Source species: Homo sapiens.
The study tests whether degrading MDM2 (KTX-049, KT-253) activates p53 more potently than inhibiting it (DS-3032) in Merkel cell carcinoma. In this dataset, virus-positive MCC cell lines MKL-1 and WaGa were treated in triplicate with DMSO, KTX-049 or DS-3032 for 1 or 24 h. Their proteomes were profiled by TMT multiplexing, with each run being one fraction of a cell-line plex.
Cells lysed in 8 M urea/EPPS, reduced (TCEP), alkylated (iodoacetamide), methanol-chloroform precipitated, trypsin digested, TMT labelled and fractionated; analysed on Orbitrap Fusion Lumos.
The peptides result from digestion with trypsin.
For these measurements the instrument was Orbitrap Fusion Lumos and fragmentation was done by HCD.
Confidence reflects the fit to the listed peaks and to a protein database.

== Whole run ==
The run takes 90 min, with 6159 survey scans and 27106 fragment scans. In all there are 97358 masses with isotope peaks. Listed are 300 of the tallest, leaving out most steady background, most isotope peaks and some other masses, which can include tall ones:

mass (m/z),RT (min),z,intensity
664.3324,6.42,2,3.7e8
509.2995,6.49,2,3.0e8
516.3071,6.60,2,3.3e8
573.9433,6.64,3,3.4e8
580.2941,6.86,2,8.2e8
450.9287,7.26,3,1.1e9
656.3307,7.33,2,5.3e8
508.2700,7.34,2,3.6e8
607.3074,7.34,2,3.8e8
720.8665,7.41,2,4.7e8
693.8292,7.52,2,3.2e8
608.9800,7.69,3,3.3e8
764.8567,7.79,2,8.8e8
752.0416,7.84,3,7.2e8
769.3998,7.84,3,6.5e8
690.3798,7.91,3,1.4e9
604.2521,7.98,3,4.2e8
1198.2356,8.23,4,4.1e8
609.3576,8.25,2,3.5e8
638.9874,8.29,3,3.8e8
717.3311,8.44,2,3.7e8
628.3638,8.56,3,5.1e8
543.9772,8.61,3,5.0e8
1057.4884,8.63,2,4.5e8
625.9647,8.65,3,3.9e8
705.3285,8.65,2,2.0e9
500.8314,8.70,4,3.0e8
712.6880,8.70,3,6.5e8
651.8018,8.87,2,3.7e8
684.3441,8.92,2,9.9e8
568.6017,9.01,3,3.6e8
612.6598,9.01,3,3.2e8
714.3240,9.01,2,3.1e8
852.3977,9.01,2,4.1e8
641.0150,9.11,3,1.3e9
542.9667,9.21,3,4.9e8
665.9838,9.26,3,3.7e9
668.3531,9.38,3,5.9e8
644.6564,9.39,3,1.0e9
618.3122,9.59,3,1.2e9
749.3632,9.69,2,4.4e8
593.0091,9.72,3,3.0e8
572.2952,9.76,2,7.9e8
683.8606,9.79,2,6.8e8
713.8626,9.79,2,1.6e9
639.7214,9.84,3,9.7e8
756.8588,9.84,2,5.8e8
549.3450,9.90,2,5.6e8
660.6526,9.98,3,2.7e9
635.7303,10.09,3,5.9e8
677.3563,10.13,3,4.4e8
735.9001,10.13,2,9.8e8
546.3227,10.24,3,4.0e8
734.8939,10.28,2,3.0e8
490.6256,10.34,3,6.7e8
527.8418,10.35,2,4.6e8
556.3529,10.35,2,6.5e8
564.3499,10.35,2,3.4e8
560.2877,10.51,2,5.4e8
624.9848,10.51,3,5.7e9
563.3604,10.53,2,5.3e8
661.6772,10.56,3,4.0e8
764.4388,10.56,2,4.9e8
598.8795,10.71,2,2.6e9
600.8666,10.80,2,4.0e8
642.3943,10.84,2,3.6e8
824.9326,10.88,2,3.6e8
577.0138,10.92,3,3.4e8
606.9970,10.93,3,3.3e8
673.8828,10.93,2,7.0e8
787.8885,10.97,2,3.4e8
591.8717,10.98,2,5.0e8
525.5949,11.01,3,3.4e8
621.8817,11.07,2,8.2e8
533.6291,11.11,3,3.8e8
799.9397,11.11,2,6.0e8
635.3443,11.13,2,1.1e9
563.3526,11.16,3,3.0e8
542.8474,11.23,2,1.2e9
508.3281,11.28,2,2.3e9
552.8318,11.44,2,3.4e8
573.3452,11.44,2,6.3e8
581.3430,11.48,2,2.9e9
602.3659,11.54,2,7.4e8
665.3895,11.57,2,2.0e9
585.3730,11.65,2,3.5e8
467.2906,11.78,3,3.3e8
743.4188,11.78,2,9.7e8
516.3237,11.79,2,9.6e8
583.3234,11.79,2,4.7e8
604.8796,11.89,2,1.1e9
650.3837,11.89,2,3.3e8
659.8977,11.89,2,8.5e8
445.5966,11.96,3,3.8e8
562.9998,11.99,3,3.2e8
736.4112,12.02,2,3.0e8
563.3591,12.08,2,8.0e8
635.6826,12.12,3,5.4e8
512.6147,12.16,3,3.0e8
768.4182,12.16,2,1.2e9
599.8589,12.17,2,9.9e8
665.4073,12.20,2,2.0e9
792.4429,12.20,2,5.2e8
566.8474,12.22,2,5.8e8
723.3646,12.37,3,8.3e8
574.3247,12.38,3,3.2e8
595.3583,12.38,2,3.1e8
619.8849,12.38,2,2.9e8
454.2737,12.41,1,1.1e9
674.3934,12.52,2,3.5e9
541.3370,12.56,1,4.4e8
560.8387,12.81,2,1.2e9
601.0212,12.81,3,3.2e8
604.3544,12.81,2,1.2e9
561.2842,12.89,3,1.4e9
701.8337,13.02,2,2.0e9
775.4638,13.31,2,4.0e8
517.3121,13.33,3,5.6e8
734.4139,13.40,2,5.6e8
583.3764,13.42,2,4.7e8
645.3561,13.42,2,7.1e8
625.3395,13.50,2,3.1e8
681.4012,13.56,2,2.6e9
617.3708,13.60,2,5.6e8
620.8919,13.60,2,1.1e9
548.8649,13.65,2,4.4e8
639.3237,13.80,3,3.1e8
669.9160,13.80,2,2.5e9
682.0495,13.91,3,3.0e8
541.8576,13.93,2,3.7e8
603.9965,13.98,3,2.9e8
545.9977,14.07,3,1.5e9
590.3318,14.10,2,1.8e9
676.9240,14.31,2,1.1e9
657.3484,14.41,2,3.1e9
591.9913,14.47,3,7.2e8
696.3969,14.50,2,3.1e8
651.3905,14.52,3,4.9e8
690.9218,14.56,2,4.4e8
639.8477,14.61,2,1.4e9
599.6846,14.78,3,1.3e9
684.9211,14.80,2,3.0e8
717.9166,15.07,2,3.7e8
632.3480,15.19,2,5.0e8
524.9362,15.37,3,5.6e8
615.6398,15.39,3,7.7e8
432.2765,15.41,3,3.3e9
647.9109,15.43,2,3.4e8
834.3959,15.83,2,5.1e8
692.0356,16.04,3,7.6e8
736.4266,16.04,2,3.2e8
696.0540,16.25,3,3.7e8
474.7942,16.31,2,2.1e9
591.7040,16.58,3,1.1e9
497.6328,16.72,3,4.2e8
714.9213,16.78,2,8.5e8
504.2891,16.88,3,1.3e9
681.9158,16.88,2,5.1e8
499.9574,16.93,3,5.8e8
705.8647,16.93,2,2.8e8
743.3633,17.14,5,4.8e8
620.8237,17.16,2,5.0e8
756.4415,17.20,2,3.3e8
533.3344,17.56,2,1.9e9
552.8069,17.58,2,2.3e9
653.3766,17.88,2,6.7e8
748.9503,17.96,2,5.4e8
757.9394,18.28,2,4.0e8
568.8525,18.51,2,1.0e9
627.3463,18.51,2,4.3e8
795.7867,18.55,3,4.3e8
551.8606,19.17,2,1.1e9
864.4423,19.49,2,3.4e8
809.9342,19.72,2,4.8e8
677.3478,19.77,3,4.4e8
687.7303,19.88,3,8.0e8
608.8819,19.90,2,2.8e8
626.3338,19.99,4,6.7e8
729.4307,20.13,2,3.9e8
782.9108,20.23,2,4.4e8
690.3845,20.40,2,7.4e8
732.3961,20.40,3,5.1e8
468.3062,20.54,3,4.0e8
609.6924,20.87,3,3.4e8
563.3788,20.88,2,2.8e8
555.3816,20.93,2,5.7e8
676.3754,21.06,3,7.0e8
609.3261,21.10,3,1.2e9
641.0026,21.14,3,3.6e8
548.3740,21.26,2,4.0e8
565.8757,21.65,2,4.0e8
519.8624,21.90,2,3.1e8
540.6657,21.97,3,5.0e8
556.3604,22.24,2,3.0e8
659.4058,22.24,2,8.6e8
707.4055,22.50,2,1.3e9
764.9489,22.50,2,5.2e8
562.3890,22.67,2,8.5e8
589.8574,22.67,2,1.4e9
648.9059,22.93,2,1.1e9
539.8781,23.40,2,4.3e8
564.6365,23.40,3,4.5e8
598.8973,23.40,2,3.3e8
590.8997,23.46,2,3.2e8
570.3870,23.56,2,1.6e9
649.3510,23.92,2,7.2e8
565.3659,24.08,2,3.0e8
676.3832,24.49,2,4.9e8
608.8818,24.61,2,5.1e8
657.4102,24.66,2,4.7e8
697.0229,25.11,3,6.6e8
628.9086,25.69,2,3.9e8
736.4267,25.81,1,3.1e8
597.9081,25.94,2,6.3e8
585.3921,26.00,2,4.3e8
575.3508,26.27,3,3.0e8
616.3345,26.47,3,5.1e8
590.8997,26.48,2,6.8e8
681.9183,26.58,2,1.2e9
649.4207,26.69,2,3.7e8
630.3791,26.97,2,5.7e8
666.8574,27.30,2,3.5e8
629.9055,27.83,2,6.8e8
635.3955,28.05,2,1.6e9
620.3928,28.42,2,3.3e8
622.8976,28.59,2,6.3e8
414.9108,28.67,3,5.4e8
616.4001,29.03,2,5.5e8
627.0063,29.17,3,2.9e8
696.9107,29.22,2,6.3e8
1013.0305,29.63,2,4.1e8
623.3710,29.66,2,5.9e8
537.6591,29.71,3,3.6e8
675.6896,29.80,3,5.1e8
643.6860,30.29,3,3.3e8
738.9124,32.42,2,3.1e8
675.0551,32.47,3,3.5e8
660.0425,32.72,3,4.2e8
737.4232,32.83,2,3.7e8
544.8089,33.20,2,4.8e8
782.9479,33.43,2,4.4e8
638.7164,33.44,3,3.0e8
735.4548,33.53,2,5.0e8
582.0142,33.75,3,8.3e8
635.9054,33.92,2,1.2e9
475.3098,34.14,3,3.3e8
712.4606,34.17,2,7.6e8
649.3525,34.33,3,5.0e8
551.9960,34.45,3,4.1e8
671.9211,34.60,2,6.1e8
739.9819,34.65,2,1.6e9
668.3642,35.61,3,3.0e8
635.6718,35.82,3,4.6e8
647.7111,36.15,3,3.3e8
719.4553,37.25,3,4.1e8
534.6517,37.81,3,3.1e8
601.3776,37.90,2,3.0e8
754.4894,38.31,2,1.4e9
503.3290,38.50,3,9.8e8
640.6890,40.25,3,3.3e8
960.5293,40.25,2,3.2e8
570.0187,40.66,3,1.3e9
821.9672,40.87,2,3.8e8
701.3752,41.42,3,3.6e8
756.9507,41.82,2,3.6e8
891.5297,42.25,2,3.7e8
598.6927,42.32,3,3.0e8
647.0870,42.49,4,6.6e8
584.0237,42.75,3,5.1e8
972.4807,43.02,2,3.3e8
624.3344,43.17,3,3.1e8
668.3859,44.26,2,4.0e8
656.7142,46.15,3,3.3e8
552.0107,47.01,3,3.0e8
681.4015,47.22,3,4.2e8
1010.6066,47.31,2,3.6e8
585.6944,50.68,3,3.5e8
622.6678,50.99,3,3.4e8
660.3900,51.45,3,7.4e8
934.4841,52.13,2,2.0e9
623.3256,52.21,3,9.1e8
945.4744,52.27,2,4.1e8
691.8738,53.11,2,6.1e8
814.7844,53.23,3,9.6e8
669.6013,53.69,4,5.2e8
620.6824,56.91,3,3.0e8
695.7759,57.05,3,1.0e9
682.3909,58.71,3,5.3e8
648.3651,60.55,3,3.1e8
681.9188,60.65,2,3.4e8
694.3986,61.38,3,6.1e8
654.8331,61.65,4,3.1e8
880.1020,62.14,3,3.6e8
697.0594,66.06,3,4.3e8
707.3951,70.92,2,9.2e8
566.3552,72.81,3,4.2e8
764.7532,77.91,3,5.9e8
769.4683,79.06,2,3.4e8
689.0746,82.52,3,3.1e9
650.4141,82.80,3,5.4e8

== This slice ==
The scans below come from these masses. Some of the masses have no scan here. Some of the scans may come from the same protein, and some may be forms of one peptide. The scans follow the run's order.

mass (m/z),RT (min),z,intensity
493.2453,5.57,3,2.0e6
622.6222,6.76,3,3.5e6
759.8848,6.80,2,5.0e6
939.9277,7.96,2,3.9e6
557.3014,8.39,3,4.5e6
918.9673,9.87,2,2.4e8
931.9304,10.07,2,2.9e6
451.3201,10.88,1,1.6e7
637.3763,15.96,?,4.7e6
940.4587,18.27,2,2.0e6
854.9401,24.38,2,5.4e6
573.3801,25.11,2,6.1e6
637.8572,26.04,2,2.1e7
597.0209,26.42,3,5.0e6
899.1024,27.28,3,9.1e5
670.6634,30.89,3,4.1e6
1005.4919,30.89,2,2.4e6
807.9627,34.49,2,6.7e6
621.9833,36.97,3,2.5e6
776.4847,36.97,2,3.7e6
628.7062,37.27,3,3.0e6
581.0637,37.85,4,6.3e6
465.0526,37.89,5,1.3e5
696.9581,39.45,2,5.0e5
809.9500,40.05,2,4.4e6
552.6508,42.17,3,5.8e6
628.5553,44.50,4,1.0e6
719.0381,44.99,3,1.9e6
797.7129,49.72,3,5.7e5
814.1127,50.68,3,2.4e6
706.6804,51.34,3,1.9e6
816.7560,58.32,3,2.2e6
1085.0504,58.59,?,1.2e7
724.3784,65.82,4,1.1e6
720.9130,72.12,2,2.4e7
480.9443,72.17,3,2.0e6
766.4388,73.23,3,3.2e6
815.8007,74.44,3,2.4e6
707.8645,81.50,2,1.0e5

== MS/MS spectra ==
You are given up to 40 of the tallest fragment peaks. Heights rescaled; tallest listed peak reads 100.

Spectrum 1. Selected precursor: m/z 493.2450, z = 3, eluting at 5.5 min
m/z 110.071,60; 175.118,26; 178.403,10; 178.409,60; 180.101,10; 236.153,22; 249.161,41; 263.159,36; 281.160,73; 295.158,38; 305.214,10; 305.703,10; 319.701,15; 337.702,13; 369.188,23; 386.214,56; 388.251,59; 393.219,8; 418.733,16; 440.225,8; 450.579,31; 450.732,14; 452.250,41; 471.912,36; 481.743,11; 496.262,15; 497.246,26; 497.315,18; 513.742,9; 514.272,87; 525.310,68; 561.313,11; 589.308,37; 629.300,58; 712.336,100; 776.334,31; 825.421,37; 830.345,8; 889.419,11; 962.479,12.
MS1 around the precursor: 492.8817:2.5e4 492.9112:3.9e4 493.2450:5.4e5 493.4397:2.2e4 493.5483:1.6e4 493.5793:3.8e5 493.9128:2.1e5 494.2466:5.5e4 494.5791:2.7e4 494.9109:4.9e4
Fragment annotation: 110.071 immonium H; 175.118 y1; 295.158 b2^2; 305.214 cleaved tag; 369.188 y3-NH3; 386.214 y3; 452.250 b1; 471.912 precursor-CH4SO^3; 481.743 y8-CH4SO^2; 496.262 y4-H2O; 497.246 y4-NH3; 513.742 y8^2; 514.272 y4; 525.310 b2-CH4SO; 561.313 a2; 589.308 b2; 629.300 y5; 712.336 y6-CH4SO; 776.334 y6; 825.421 y7-CH4SO; 889.419 y7; 962.479 y8-CH4SO
Matches:
- (+304.21)-M(+15.99)HLM(+15.99)DQPNR | 99%
Source protein: Chromodomain-helicase-DNA-binding protein 7 (CHD7, Q9P2D1)

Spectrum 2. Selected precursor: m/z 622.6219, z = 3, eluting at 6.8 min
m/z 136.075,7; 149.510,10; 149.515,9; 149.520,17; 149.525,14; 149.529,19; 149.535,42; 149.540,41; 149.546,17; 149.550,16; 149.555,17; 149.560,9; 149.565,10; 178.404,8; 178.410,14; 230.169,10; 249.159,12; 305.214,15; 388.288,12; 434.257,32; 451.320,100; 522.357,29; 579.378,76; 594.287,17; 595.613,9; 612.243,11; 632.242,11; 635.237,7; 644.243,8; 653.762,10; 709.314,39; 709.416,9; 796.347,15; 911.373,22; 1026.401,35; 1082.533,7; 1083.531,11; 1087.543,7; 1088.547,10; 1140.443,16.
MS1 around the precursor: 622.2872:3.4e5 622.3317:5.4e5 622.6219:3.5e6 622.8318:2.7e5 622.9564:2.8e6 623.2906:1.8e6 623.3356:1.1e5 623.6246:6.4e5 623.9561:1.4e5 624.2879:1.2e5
Fragment annotation: 305.214 cleaved tag; 434.257 b1; 451.320 y1; 522.357 y2; 579.378 y3; 594.287 b2; 709.314 b3; 796.347 b4; 911.373 b5; 1026.401 b6; 1140.443 b7
Matches:
- (+304.21)-EC(+57.02)DSDDNM(+15.99)GAK(+304.21) | 99%
Source protein: E3 SUMO-protein ligase ZNF451 (ZNF451, Q9Y4E5)

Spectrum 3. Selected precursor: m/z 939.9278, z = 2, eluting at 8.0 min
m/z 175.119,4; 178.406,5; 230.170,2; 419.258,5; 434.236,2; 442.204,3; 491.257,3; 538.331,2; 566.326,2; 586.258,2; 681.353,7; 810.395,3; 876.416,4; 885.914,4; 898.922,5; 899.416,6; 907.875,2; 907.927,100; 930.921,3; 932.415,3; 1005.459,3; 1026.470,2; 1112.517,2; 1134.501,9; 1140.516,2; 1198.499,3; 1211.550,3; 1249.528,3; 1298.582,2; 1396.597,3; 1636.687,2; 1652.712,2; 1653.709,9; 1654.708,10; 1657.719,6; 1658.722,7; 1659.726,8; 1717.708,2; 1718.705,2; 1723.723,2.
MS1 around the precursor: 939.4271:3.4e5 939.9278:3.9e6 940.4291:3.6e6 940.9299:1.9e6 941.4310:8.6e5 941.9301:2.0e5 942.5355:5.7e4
Fragment annotation: 175.119 y1; 419.258 b1; 434.236 y4; 538.331 a2; 566.326 b2; 681.353 b3; 810.395 b4; 876.416 y9-CH4SO; 907.927 precursor-CH4SO^2; 930.921 precursor-H2O^2; 1005.459 y10-CH4SO; 1026.470 b6; 1112.517 a7; 1134.501 y11-CH4SO; 1140.516 b7; 1198.499 y11; 1211.550 b8; 1249.528 y12-CH4SO; 1298.582 b9; 1396.597 y13-CH4SO
Matches:
- (+304.21)-NFDEESNASM(+15.99)STAR | 99%
Source protein: Chromodomain-helicase-DNA-binding protein 7 (CHD7, Q9P2D1)

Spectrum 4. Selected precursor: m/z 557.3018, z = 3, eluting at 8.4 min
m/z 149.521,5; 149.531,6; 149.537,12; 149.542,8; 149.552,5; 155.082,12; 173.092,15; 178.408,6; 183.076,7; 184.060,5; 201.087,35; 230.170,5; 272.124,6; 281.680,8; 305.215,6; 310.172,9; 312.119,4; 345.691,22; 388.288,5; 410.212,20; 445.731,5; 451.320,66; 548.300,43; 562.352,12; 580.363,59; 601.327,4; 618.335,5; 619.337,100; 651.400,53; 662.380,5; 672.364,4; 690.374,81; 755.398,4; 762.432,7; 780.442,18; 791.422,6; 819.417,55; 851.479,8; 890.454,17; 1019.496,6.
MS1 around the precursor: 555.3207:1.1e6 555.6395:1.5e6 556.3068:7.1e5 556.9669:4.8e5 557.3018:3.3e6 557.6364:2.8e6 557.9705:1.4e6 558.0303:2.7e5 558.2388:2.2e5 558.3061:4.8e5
Fragment annotation: 173.092 EA-CO internal; 183.076 EA-H2O internal; 201.087 EA internal; 272.124 EAA internal; 281.680 y2-H2O^2; 305.215 cleaved tag; 451.320 y1; 548.300 b3; 562.352 y2-H2O; 580.363 y2; 601.327 b4-H2O; 619.337 b4; 651.400 y3; 662.380 a5; 672.364 b5-H2O; 690.374 b5; 762.432 y4-H2O; 780.442 y4; 791.422 a6; 819.417 b6; 851.479 y5; 890.454 b7; 1019.496 b8
Matches:
- (+304.21)-GGEAAEAEAEK(+304.21) | 99%
Source protein: Metallothionein-3 (MT3, P25713)

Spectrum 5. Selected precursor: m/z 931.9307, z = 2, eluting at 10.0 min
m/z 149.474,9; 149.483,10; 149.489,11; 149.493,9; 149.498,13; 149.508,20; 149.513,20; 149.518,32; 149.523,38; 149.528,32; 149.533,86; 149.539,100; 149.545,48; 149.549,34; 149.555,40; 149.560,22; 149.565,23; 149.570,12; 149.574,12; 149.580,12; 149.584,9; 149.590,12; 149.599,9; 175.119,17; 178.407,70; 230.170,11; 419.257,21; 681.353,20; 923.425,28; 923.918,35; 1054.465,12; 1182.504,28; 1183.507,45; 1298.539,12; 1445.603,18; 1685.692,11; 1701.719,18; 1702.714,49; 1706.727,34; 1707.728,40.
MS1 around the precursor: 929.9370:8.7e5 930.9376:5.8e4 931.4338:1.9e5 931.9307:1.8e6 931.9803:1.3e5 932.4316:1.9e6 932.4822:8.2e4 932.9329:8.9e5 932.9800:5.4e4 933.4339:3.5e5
Against scan 3, the neutral mass is about 15.99 Da lighter. Shared peaks include that scan's b1, b3 and y1. Moved by the same mass: scan 3's y11 to 1182.504.
Fragment annotation: 175.119 y1; 419.257 b1; 681.353 b3; 923.425 precursor-NH3^2; 923.918 precursor-NH3^2+i; 1182.504 y11
Matches:
- (+304.21)-NFDEESNASMSTAR | 60%
- something else | 40%
Source protein: Chromodomain-helicase-DNA-binding protein 7 (CHD7, Q9P2D1), if the peptide is right

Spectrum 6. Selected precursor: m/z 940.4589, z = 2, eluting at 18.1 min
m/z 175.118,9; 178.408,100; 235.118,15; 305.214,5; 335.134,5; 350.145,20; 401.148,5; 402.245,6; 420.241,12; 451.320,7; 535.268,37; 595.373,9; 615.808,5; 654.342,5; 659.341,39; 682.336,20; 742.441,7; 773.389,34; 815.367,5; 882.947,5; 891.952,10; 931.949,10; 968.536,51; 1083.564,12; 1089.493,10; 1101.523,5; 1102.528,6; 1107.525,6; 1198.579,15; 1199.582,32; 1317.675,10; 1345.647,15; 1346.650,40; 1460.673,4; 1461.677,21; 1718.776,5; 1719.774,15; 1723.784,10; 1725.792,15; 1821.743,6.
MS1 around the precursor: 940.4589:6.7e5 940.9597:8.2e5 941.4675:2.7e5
Fragment annotation: 175.118 y1; 305.214 cleaved tag; 402.245 y3; 420.241 b1; 535.268 b2; 654.342 a3; 659.341 y5; 682.336 b3; 773.389 y6; 931.949 precursor-NH3^2; 1101.523 y10; 1102.528 y10+i; 1107.525 b8; 1198.579 y11; 1345.647 y12; 1460.673 y13
Matches:
- (+304.21)-DDFPGGVDNQELNR | 99%
Source protein: Chromodomain-helicase-DNA-binding protein 7 (CHD7, Q9P2D1)

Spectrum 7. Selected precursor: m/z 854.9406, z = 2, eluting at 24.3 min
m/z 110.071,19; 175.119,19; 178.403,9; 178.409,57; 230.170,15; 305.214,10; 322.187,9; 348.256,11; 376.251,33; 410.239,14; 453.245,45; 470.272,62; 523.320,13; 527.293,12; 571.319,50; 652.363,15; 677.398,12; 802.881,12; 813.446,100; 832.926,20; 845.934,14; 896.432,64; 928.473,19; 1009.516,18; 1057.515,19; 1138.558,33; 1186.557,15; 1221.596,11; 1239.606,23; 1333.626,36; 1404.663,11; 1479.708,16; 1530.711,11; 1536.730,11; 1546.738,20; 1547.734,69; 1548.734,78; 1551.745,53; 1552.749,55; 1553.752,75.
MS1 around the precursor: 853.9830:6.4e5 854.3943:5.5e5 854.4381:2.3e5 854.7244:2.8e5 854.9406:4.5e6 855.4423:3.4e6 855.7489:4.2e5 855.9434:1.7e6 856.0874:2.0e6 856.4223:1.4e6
Fragment annotation: 175.119 y1; 305.214 cleaved tag; 348.256 a1; 376.251 b1; 453.245 y4-NH3; 470.272 y4; 523.320 b2; 571.319 y5; 652.363 b3; 813.446 y7; 845.934 precursor-H2O^2; 896.432 b5; 928.473 y8; 1009.516 b6; 1057.515 y9; 1138.558 b7; 1186.557 y10; 1221.596 b8-H2O; 1239.606 b8; 1333.626 y11
Matches:
- (+304.21)-AFEEDIETPPTR | 99%
Source protein: Chromodomain-helicase-DNA-binding protein 7 (CHD7, Q9P2D1)

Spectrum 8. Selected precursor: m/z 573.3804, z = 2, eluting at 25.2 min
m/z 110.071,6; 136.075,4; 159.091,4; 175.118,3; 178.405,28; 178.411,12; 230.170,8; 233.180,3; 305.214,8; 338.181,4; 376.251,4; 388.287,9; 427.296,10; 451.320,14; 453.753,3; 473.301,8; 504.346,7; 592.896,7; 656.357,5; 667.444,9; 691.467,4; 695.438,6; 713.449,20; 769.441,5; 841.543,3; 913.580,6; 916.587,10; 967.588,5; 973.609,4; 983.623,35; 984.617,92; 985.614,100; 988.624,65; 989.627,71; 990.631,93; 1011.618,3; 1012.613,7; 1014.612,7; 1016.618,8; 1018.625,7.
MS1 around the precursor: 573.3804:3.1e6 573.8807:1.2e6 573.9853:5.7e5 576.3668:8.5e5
Fragment annotation: none made
Matches: unidentified

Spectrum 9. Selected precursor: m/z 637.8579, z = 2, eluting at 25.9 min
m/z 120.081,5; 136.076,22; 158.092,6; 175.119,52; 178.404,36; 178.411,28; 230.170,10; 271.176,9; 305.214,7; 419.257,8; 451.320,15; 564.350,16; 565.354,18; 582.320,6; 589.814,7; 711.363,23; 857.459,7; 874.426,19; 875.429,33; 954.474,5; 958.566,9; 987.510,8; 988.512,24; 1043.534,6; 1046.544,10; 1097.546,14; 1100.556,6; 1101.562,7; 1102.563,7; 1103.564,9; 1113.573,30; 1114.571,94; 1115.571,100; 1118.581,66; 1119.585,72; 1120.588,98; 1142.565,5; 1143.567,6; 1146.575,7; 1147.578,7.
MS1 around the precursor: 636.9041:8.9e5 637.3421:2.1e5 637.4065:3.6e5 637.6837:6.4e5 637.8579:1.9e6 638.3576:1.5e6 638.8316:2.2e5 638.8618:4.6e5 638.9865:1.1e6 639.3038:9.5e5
Fragment annotation: 136.076 immonium Y; 158.092 y1-NH3; 175.119 y1; 271.176 y2-NH3; 305.214 cleaved tag; 419.257 b1; 564.350 y4; 582.320 b2; 711.363 b3; 874.426 b4; 987.510 b5
Matches:
- (+304.21)-NYEYLIR | 99%
Source protein: Ribosome quality control complex subunit TCF25 (TCF25, Q9BQ70)

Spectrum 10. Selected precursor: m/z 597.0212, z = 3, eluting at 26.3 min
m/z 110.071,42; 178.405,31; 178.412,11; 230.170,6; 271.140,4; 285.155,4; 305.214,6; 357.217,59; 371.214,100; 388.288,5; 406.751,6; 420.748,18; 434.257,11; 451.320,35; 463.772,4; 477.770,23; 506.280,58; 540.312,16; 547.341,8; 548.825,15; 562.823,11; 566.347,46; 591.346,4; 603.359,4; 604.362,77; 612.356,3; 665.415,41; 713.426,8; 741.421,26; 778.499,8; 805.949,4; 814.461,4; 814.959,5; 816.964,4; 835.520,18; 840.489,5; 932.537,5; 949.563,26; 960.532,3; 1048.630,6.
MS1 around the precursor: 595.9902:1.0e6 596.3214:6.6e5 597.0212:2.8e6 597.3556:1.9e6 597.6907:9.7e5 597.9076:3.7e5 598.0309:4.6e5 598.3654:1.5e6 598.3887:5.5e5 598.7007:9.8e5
Fragment annotation: 110.071 immonium H; 271.140 VNG internal; 285.155 NGL internal; 305.214 cleaved tag; 371.214 b4^2; 420.748 b5^2; 434.257 b1; 451.320 y1; 477.770 b6^2; 506.280 b7^2; 547.341 b2; 562.823 b8^2; 566.347 y2; 591.346 precursor-NH3^3; 604.362 b3; 612.356 b9^2; 665.415 y3; 713.426 a4; 741.421 b4; 778.499 y4; 835.520 y5; 840.489 b5; 932.537 y6-NH3; 949.563 y6; 1048.630 y7
Matches:
- (+304.21)-ELGHVNGLVDK(+304.21) | 99%
Source protein: PHD finger protein 12 (PHF12, Q96QT6)

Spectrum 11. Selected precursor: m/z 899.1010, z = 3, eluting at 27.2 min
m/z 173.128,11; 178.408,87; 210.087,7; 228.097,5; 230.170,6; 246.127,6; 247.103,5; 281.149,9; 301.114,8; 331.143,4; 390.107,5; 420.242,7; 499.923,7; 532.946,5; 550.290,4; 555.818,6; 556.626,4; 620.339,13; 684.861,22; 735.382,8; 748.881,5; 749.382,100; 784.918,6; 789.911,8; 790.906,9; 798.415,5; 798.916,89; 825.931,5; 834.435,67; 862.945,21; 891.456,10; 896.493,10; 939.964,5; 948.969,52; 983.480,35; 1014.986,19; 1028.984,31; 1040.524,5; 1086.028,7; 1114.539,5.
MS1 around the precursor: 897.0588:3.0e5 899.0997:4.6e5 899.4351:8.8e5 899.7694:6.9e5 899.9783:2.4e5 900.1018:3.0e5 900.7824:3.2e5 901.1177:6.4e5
Fragment annotation: 281.149 y2; 301.114 AGGD internal; 331.143 C(+57.02)IG internal; 390.107 GGDC(+57.02) internal; 420.242 b1; 555.818 b4^2; 620.339 b5^2; 684.861 b6^2; 749.382 b7^2; 789.911 b8-H2O^2; 798.916 b8^2; 834.435 b9^2; 862.945 b10^2; 891.456 b11^2; 939.964 b12-H2O^2; 948.969 b12^2; 1028.984 b13^2
Matches:
- (+304.21)-DK(+304.21)EEEEEVAGGDC(+57.02)IGSTVY | 99%
Source protein: Protein SAAL1 (SAAL1, Q96ER3)

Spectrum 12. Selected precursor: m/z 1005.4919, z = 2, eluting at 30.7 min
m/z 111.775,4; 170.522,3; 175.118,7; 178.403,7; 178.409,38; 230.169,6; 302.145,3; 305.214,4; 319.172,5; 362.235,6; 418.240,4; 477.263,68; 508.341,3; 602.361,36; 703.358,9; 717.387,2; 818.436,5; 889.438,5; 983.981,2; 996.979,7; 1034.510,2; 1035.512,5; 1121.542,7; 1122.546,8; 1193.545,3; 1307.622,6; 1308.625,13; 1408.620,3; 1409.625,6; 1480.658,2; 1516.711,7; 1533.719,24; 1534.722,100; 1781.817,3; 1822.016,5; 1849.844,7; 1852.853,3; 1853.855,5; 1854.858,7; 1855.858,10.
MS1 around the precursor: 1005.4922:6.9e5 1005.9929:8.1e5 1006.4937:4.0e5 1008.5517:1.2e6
Fragment annotation: 175.118 y1; 302.145 y3-NH3; 305.214 cleaved tag; 319.172 y3; 362.235 b1; 418.240 y4; 477.263 b2; 602.361 y6; 703.358 b4; 717.387 y7; 818.436 y8; 889.438 b5; 996.979 precursor-NH3^2; 1034.510 y10; 1121.542 y11; 1122.546 y11+i; 1307.622 y12; 1408.620 b10; 1533.719 y14
Matches:
- (+304.21)-GDPEWSSETDALVGSR | 99%
Source protein: Transmembrane protein 179B (TMEM179B, Q7Z7N9)

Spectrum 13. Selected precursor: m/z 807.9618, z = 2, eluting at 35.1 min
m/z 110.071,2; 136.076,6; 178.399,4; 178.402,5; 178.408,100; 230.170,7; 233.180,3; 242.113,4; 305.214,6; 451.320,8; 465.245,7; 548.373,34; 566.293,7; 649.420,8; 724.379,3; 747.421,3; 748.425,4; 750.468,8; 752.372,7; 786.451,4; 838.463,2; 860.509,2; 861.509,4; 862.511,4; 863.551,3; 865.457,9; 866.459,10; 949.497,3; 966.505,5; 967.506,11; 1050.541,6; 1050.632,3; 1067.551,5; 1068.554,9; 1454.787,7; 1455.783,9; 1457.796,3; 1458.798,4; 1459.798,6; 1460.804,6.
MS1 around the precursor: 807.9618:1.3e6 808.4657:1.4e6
Fragment annotation: 305.214 cleaved tag; 451.320 y1; 465.245 b1; 548.373 y2; 566.293 b2; 649.420 y3; 724.379 a3; 750.468 y4; 752.372 b3; 863.551 y5; 865.457 b4; 966.505 b5; 1067.551 b6
Matches:
- (+304.21)-C(+57.02)TWLTTPK(+304.21) | 99%
Source protein: Ribosome quality control complex subunit TCF25 (TCF25, Q9BQ70)

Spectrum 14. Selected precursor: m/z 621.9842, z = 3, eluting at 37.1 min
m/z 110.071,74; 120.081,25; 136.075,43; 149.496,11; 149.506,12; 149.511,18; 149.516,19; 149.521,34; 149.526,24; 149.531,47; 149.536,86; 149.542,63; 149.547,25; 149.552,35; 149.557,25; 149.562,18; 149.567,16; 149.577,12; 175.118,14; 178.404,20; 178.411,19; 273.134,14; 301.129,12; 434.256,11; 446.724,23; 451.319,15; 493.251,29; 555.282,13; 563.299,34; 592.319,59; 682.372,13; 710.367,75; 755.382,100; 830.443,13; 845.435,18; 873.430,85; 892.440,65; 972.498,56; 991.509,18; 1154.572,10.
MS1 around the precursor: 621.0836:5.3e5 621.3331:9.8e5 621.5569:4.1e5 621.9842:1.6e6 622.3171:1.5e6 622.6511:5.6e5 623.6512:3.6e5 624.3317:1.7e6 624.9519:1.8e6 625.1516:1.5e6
Fragment annotation: 110.071 immonium H; 120.081 immonium F; 136.075 immonium Y; 175.118 y1; 273.134 HY-CO internal; 301.129 HY internal; 434.256 b1; 446.724 y7^2; 493.251 y4; 555.282 b6^2; 563.299 b2; 592.319 y5; 682.372 a3; 710.367 b3; 755.382 y6; 845.435 a4; 873.430 b4; 892.440 y7; 972.498 b5; 991.509 y8; 1154.572 y9
Matches:
- (+304.21)-EEFYVHYVGFNR | 99%
Source protein: Histone acetyltransferase KAT8 (KAT8, Q9H7Z6)

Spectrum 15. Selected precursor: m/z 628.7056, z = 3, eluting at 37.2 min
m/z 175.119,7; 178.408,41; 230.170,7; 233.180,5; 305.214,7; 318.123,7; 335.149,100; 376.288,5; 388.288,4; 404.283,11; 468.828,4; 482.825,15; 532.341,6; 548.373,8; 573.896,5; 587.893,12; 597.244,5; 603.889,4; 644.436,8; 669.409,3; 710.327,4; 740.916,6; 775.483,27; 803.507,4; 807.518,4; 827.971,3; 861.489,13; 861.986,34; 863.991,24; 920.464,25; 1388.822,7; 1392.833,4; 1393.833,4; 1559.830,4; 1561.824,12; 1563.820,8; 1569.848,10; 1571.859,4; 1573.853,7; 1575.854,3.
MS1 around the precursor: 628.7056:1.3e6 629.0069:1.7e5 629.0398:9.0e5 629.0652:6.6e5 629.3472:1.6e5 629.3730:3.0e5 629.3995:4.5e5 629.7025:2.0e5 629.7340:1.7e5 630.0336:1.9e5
Fragment annotation: 175.119 y1; 305.214 cleaved tag; 318.123 y2-NH3; 335.149 y2; 376.288 a1; 404.283 b1; 482.825 b3^2; 532.341 b2; 587.893 b5^2; 597.244 y4; 644.436 b6^2; 710.327 y5; 740.916 y9^2; 775.483 b8^2; 920.464 y7
Matches:
- (+304.21)-VQK(+304.21)PIIFDC(+57.02)R | 99%
Source protein: Prohibitin 1 (PHB1, P35232)

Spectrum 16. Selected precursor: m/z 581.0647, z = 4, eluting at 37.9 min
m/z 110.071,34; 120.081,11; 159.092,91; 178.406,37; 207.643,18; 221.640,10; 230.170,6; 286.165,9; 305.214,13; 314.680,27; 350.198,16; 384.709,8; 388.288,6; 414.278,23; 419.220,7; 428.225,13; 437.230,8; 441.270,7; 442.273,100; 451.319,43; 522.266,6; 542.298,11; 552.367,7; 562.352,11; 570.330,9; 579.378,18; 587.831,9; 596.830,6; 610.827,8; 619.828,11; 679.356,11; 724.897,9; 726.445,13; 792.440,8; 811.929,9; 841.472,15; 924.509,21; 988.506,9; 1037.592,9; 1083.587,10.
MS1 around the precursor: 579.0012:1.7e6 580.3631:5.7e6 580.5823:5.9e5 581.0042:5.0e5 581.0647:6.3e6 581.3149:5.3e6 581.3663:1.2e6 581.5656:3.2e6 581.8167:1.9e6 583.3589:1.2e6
Fragment annotation: 110.071 immonium H; 120.081 immonium F; 159.092 immonium W; 221.640 b1^2; 305.214 cleaved tag; 314.680 b2^2; 350.198 b3^2; 384.709 b4-H2O^2; 414.278 a1; 428.225 b5-H2O^2; 437.230 b5^2; 442.273 b1; 451.319 y1; 542.298 b7^2; 562.352 y2-NH3; 579.378 y2; 587.831 y7-CH4SO^2; 610.827 b8^2; 619.828 y7^2; 724.897 y9^2; 726.445 y3; 811.929 y11^2; 841.472 y4; 924.509 y5-CH4SO; 988.506 y5; 1037.592 y6-CH4SO; 1083.587 b7
Matches:
- (+304.21)-HWASSPLHIM(+15.99)DFQK(+304.21) | 99%
Source protein: Guanine nucleotide exchange protein SMCR8 (SMCR8, Q8TEV9)

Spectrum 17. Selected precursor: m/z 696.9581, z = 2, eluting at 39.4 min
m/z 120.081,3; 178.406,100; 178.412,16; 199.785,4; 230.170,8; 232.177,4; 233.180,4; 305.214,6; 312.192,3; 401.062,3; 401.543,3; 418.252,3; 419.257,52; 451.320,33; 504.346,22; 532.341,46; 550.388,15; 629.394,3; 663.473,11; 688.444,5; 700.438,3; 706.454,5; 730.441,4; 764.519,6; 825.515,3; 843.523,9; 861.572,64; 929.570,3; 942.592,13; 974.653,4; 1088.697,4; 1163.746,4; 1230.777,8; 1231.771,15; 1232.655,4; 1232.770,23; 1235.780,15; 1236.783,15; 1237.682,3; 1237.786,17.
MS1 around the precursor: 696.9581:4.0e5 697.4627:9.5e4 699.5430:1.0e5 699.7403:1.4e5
Fragment annotation: 305.214 cleaved tag; 312.192 IPT internal; 419.257 b1; 451.320 y1; 504.346 a2; 532.341 b2; 550.388 y2; 629.394 b3; 663.473 y3; 688.444 precursor-NH3^2; 730.441 b4; 764.519 y4; 825.515 b5-H2O; 843.523 b5; 861.572 y5; 942.592 b6; 974.653 y6
Matches:
- (+304.21)-NIPTLVK(+304.21) | 99%
Source protein: Probable E3 ubiquitin-protein ligase HERC1 (HERC1, Q15751)

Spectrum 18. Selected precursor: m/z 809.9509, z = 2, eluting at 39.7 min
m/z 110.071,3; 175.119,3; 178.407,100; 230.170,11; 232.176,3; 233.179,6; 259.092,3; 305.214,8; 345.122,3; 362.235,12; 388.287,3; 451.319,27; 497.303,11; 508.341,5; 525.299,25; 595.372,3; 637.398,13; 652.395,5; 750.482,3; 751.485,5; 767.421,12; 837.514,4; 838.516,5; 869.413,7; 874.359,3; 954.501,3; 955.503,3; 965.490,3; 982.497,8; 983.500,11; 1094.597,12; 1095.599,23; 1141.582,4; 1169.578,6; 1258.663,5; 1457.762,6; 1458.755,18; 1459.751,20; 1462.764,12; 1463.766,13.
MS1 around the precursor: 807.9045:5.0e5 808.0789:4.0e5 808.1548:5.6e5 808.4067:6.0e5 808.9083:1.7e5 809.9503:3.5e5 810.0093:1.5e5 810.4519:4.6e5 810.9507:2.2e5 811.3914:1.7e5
Fragment annotation: 305.214 cleaved tag; 345.122 PC(+57.02)S internal; 362.235 b1; 451.319 y1; 497.303 a2; 525.299 b2; 637.398 y2; 750.482 y3; 837.514 y4; 869.413 b5; 954.501 a6; 955.503 a6+i; 982.497 b6; 1094.597 y6
Matches:
- (+304.21)-GYPC(+57.02)SLWK(+304.21) | 99%
Source protein: Sulfhydryl oxidase 2 (QSOX2, Q6ZRP7)

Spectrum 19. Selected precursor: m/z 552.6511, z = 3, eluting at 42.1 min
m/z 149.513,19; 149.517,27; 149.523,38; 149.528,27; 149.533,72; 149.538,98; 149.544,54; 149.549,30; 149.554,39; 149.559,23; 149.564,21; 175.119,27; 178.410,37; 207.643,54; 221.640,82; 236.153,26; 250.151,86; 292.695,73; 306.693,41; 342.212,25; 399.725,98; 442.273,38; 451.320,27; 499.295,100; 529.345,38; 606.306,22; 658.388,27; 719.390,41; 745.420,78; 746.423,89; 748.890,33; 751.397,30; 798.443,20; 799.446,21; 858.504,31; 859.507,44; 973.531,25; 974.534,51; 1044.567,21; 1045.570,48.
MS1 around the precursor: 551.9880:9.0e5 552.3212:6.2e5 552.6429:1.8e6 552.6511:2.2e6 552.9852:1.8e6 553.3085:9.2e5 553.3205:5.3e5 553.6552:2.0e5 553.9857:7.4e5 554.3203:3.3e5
Fragment annotation: 175.119 y1; 221.640 b1^2; 250.151 b2^2; 306.693 b3^2; 342.212 b4^2; 399.725 b5^2; 442.273 b1; 499.295 b2; 529.345 y4; 658.388 y5; 745.420 y6; 798.443 b5; 858.504 y7; 973.531 y8; 1044.567 y9
Matches:
- (+304.21)-HGLADLSELQLR | 99%
Source protein: Probable E3 ubiquitin-protein ligase HERC1 (HERC1, Q15751)

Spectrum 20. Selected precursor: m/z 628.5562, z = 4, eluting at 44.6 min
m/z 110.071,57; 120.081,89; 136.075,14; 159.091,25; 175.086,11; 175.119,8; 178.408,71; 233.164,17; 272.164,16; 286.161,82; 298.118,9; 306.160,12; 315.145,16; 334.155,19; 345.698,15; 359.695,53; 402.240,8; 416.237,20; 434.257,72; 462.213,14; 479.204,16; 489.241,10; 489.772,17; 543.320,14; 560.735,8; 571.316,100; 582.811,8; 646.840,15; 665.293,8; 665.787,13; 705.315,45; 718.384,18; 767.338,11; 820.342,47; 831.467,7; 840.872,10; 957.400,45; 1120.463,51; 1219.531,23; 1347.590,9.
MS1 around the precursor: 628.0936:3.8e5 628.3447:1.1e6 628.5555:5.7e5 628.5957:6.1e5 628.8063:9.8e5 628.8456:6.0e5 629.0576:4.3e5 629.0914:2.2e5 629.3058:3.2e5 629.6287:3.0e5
Fragment annotation: 110.071 immonium H; 120.081 immonium F; 136.075 immonium Y; 159.091 immonium W; 175.119 y1; 286.161 b2^2; 306.160 FW-CO internal; 315.145 WQ internal; 334.155 FW internal; 359.695 b3^2; 416.237 b4^2; 434.257 b1; 462.213 FWQ internal; 479.204 y8^2; 489.241 y4; 489.772 b5^2; 543.320 a2; 560.735 y9^2; 571.316 b2; 582.811 b6^2; 646.840 b7^2; 665.293 y11-H2O^2; 665.787 y11-NH3^2; 705.315 y6; 718.384 b3; 767.338 y12^2; 820.342 y7; 831.467 b4; 840.872 y13^2; 957.400 y8; 1120.463 y9; 1219.531 y10; 1347.590 y11
Matches:
- (+304.21)-EHFIFWQVYHDSEEGQR | 99%
Source protein: UBX domain-containing protein 7 (UBXN7, O94888)

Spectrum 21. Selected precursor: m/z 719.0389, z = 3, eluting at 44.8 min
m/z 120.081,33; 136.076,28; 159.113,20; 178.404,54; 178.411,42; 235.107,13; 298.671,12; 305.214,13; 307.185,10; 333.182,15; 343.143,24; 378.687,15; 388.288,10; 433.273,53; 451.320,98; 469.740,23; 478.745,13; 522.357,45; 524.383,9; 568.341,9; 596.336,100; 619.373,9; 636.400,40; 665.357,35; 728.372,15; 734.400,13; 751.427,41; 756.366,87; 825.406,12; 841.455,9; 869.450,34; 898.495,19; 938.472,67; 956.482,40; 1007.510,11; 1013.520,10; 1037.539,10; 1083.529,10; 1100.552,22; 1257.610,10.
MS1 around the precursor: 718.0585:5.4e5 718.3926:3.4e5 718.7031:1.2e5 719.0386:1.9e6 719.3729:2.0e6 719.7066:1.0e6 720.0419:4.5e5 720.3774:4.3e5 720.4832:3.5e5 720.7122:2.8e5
Fragment annotation: 120.081 immonium F; 136.076 immonium Y; 235.107 AY internal; 305.214 cleaved tag; 433.273 b2; 451.320 y1; 522.357 y2; 568.341 a3; 596.336 b3; 619.373 y3-NH3; 636.400 y3; 728.372 a4; 734.400 y4-NH3; 751.427 y4; 756.366 b4; 841.455 a5; 869.450 b5; 898.495 y5; 938.472 b6-H2O; 956.482 b6; 1013.520 y6; 1037.539 b7-H2O; 1083.529 y7-NH3; 1100.552 y7; 1257.610 b9
Matches:
- (+304.21)-GAYC(+57.02)LSVSDFDNAK(+304.21) | 99%
Source protein: Proto-oncogene tyrosine-protein kinase Src (SRC, P12931)

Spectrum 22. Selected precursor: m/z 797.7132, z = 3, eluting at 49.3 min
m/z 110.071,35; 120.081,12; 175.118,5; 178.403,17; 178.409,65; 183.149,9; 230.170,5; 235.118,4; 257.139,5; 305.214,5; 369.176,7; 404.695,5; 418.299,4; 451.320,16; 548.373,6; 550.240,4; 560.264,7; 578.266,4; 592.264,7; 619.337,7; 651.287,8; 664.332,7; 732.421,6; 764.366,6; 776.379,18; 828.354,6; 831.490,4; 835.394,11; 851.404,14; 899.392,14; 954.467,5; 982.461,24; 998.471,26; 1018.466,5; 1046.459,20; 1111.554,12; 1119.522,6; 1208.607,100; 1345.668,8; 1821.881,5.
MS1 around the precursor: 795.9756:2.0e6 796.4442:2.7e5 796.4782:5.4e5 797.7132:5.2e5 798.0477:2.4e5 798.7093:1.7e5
Fragment annotation: 110.071 immonium H; 120.081 immonium F; 175.118 y1; 235.118 HP internal; 305.214 cleaved tag; 550.240 y5; 592.264 b7^2; 651.287 y6; 664.332 y12-H2O^2; 764.366 y7; 776.379 precursor-CH4SO^3; 828.354 b4; 835.394 b5-CH4SO; 851.404 y8; 899.392 b5; 982.461 b6-CH4SO; 998.471 y9; 1018.466 a6; 1046.459 b6; 1111.554 y10; 1119.522 b7-CH4SO; 1208.607 y11; 1345.668 y12
Matches:
- (+304.21)-SM(+15.99)EC(+57.02)AFHPLFSLTSGAC(+57.02)R | 99%
Source protein: Ribosome quality control complex subunit TCF25 (TCF25, Q9BQ70)

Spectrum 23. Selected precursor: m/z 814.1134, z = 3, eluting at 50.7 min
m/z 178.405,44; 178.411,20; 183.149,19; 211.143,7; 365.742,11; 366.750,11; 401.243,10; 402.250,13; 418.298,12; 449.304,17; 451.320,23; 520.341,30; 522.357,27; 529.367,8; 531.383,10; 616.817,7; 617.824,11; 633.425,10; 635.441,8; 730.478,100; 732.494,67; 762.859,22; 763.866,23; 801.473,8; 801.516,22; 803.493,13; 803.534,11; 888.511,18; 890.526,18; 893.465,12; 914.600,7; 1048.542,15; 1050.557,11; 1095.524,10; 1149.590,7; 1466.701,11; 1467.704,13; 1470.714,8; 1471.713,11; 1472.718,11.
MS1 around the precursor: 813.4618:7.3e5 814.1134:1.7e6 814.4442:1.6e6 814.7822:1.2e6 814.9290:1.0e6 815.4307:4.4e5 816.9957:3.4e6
Fragment annotation: none made
Matches: unidentified

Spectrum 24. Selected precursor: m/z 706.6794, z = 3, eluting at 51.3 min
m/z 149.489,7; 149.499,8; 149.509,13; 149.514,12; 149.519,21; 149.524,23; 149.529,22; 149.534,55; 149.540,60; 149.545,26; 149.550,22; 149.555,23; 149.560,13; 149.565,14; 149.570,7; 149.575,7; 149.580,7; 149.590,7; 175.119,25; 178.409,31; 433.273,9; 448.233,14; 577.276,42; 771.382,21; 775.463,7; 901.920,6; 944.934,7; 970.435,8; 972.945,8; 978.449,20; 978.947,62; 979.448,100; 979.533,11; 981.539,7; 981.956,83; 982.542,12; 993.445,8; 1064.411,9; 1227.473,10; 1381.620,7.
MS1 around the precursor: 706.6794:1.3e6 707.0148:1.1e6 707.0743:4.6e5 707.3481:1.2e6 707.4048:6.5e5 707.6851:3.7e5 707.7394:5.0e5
Fragment annotation: none made
Matches: none found

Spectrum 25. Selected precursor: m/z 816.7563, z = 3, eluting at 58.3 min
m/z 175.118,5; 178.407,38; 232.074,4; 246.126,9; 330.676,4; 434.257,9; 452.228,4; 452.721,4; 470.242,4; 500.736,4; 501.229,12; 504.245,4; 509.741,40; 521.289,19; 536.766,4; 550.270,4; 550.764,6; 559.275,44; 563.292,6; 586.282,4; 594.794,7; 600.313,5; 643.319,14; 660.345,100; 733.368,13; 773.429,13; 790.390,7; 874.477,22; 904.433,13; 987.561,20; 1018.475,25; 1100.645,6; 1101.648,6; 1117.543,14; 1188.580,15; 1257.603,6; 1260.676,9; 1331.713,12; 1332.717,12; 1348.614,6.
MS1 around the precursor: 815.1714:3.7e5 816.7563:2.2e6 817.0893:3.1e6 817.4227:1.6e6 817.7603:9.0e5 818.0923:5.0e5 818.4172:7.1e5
Fragment annotation: 175.118 y1; 232.074 AC(+57.02) internal; 330.676 y5^2; 434.257 b1; 521.289 b2; 563.292 y4; 643.319 y5-NH3; 660.345 y5; 733.368 b4; 773.429 y6; 790.390 b5; 874.477 y7; 904.433 b6; 987.561 y8; 1018.475 b7; 1100.645 y9; 1101.648 y9+i; 1117.543 b8; 1188.580 b9; 1260.676 y10; 1331.713 y11; 1332.717 y11+i; 1348.614 b10
Matches:
- (+304.21)-ESPDGNNVAC(+57.02)ILTLPPYQR | 99%
Source protein: Histone acetyltransferase KAT8 (KAT8, Q9H7Z6)

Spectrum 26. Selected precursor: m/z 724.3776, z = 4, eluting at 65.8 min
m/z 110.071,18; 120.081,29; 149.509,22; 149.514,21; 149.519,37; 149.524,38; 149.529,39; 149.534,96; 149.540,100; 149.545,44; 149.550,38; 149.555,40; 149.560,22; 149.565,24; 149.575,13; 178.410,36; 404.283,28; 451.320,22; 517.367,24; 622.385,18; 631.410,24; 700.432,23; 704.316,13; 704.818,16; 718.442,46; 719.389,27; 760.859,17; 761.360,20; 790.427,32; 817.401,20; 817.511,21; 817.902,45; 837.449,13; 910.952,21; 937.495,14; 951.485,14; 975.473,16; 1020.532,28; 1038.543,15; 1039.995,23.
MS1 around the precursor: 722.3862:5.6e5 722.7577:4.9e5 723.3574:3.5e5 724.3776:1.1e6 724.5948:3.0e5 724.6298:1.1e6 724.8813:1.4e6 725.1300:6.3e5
Fragment annotation: 110.071 immonium H; 404.283 b1; 451.320 y1; 517.367 b2; 622.385 y3; 631.410 b3; 700.432 b4-H2O; 704.316 y9^2; 704.818 y9^2+i; 718.442 b4; 760.859 y10^2; 761.360 y10^2+i; 817.401 y11^2; 817.511 b5
Matches:
- (+304.21)-VINSVEESVLLYC(+57.02)HSSEGNK(+304.21), carrying a sodium ion in place of a proton (+21.982 Da) at an undetermined site | 90%
Source protein: E3 SUMO-protein ligase ZNF451 (ZNF451, Q9Y4E5)

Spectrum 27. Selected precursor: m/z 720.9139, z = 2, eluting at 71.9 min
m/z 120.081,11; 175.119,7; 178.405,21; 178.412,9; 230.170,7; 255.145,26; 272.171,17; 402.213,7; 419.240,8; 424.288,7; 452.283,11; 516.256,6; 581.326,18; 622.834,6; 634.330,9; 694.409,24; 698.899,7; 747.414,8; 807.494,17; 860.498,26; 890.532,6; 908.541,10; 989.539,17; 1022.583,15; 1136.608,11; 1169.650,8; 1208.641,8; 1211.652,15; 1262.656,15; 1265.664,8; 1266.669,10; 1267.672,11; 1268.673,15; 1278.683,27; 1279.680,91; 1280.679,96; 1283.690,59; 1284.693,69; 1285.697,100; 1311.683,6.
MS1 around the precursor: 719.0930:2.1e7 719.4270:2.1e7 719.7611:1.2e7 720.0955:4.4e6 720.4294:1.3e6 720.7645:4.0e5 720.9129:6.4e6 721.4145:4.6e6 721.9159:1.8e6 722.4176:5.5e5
Fragment annotation: 120.081 immonium F; 175.119 y1; 255.145 y2-NH3; 272.171 y2; 402.213 y3-NH3; 419.240 y3; 424.288 a1; 452.283 b1; 516.256 y4-NH3; 581.326 b2; 634.330 y5; 694.409 b3; 747.414 y6; 807.494 b4; 860.498 y7; 890.532 b5-H2O; 908.541 b5; 989.539 y8; 1022.583 b6; 1169.650 b7
Matches:
- (+304.21)-FELLTNFPR | 99%
Source protein: UBX domain-containing protein 7 (UBXN7, O94888)

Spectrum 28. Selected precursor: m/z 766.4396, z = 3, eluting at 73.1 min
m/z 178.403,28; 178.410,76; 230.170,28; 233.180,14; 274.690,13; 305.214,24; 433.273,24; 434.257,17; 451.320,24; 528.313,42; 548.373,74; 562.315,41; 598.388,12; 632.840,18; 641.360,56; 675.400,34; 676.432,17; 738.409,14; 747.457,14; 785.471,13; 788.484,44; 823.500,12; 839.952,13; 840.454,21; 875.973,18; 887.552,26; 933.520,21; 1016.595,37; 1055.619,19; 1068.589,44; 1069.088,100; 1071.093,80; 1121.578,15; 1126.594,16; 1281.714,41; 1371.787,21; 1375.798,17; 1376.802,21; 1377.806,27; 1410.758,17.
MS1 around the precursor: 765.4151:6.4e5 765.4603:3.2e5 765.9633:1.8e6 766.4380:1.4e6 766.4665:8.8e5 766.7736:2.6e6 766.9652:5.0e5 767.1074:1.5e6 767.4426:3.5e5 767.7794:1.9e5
Fragment annotation: none made
Matches: no reliable match

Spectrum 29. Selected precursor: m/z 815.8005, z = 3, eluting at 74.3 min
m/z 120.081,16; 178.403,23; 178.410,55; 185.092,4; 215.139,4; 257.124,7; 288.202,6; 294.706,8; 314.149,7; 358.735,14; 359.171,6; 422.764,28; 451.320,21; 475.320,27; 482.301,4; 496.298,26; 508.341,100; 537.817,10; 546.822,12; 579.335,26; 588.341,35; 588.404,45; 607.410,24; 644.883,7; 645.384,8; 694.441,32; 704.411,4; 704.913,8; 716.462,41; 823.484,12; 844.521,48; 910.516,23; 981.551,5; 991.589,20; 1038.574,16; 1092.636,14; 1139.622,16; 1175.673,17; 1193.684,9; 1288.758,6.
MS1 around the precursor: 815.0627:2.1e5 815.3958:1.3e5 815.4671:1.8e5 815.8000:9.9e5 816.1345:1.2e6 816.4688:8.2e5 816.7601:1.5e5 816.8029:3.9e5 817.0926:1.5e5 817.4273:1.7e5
Fragment annotation: 120.081 immonium F; 215.139 TI internal; 257.124 QQ internal; 451.320 y1; 475.320 b2; 508.341 y2; 588.404 b3; 607.410 y3; 694.441 y4; 716.462 b4; 823.484 y5; 844.521 b5; 910.516 y6; 981.551 y7; 991.589 b6; 1038.574 y8; 1092.636 b7; 1139.622 y9; 1175.673 b8-H2O; 1193.684 b8; 1288.758 b9-H2O
Matches:
- (+304.21)-GLIQQFTTITGASESVGK(+304.21) | 99%
Source protein: UBX domain-containing protein 7 (UBXN7, O94888)

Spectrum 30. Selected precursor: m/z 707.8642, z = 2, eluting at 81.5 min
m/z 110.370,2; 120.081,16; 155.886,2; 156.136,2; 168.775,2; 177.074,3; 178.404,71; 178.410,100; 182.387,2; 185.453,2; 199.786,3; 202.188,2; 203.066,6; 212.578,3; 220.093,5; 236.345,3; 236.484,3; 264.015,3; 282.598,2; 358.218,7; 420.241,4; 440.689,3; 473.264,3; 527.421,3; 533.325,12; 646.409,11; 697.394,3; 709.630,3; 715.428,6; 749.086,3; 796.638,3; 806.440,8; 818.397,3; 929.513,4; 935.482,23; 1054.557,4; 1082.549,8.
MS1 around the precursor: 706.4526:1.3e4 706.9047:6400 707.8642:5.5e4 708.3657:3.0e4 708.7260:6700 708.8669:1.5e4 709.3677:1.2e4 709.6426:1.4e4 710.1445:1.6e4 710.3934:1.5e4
Fragment annotation: 120.081 immonium F; 203.066 y2-NH3; 220.093 y2; 420.241 b1; 533.325 b2; 646.409 b3; 806.440 b4; 935.482 b5; 1054.557 a6; 1082.549 b6
Matches:
- (+304.21)-DILC(+57.02)EFLSN | 99%
Source protein: Protein SAAL1 (SAAL1, Q96ER3)

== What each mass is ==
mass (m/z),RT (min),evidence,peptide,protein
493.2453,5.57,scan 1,(+304.21)-M(+15.99)HLM(+15.99)DQPNR,CHD7
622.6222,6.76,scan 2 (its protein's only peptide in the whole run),(+304.21)-EC(+57.02)DSDDNM(+15.99)GAK(+304.21),ZNF451 (rests on one peptide)
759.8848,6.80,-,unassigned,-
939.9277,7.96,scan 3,(+304.21)-NFDEESNASM(+15.99)STAR,CHD7
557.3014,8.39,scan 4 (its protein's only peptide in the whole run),(+304.21)-GGEAAEAEAEK(+304.21),MT3 (rests on one peptide)
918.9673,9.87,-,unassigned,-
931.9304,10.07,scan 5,(+304.21)-NFDEESNASMSTAR (uncertain),"CHD7, if the peptide is right"
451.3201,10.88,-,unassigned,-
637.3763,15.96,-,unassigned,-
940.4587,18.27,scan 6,(+304.21)-DDFPGGVDNQELNR,CHD7
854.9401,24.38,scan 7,(+304.21)-AFEEDIETPPTR,CHD7
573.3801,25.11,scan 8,unassigned,-
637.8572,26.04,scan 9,(+304.21)-NYEYLIR,TCF25
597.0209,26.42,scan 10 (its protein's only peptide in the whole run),(+304.21)-ELGHVNGLVDK(+304.21),PHF12 (rests on one peptide)
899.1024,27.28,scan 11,(+304.21)-DK(+304.21)EEEEEVAGGDC(+57.02)IGSTVY,SAAL1
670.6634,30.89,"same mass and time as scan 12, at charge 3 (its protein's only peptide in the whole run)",(+304.21)-GDPEWSSETDALVGSR,TMEM179B (rests on one peptide)
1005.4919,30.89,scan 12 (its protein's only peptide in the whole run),(+304.21)-GDPEWSSETDALVGSR,TMEM179B (rests on one peptide)
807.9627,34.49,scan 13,(+304.21)-C(+57.02)TWLTTPK(+304.21),TCF25
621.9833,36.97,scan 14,(+304.21)-EEFYVHYVGFNR,KAT8
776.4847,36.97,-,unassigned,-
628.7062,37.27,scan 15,(+304.21)-VQK(+304.21)PIIFDC(+57.02)R,PHB1
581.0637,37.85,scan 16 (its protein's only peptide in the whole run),(+304.21)-HWASSPLHIM(+15.99)DFQK(+304.21),SMCR8 (rests on one peptide)
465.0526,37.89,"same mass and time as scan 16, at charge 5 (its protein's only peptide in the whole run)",(+304.21)-HWASSPLHIM(+15.99)DFQK(+304.21),SMCR8 (rests on one peptide)
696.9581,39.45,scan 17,(+304.21)-NIPTLVK(+304.21),HERC1
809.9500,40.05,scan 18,(+304.21)-GYPC(+57.02)SLWK(+304.21),QSOX2
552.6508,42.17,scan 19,(+304.21)-HGLADLSELQLR,HERC1
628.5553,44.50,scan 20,(+304.21)-EHFIFWQVYHDSEEGQR,UBXN7
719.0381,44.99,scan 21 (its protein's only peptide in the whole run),(+304.21)-GAYC(+57.02)LSVSDFDNAK(+304.21),SRC (rests on one peptide)
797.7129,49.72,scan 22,(+304.21)-SM(+15.99)EC(+57.02)AFHPLFSLTSGAC(+57.02)R,TCF25
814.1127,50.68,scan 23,unassigned,-
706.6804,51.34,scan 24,unassigned,-
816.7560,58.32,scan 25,(+304.21)-ESPDGNNVAC(+57.02)ILTLPPYQR,KAT8
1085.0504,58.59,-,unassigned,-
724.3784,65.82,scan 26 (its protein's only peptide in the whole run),(+304.21)-VINSVEESVLLYC(+57.02)HSSEGNK(+304.21) + a sodium ion in place of a proton (+21.982 Da) (site open),ZNF451 (rests on one peptide)
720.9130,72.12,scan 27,(+304.21)-FELLTNFPR,UBXN7
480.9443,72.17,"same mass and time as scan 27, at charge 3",(+304.21)-FELLTNFPR,UBXN7
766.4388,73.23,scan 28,unassigned,-
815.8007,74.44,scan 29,(+304.21)-GLIQQFTTITGASESVGK(+304.21),UBXN7
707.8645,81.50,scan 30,(+304.21)-DILC(+57.02)EFLSN,SAAL1

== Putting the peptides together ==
- Scans 1, 3, 6 and 7: 4 peptides of Chromodomain-helicase-DNA-binding protein 7 (CHD7, Q9P2D1). These scans cover residues 80-88, 618-631, 2267-2280 and 2544-2555 of its 2997 residues. Scan 5 may belong here too.
- Scans 2 and 26: 2 peptides of E3 SUMO-protein ligase ZNF451 (ZNF451, Q9Y4E5). These scans cover residues 390-409 and 1024-1034 of its 1061 residues.
- Scans 9, 13 and 22: 3 peptides of Ribosome quality control complex subunit TCF25 (TCF25, Q9BQ70). These scans cover residues 216-223, 315-332 and 395-401 of its 676 residues.
- Scans 11 and 30: 2 peptides of Protein SAAL1 (SAAL1, Q96ER3). These scans cover residues 13-31 and 398-406 of its 474 residues.
- Scans 14 and 25: 2 peptides of Histone acetyltransferase KAT8 (KAT8, Q9H7Z6). These scans cover residues 87-98 and 307-325 of its 458 residues.
- Scans 17 and 19: 2 peptides of Probable E3 ubiquitin-protein ligase HERC1 (HERC1, Q15751). These scans cover residues 552-558 and 2286-2297 of its 4861 residues.
- Scans 20, 27 and 29: 3 peptides of UBX domain-containing protein 7 (UBXN7, O94888). These scans cover residues 15-32, 199-215 and 452-460 of its 489 residues.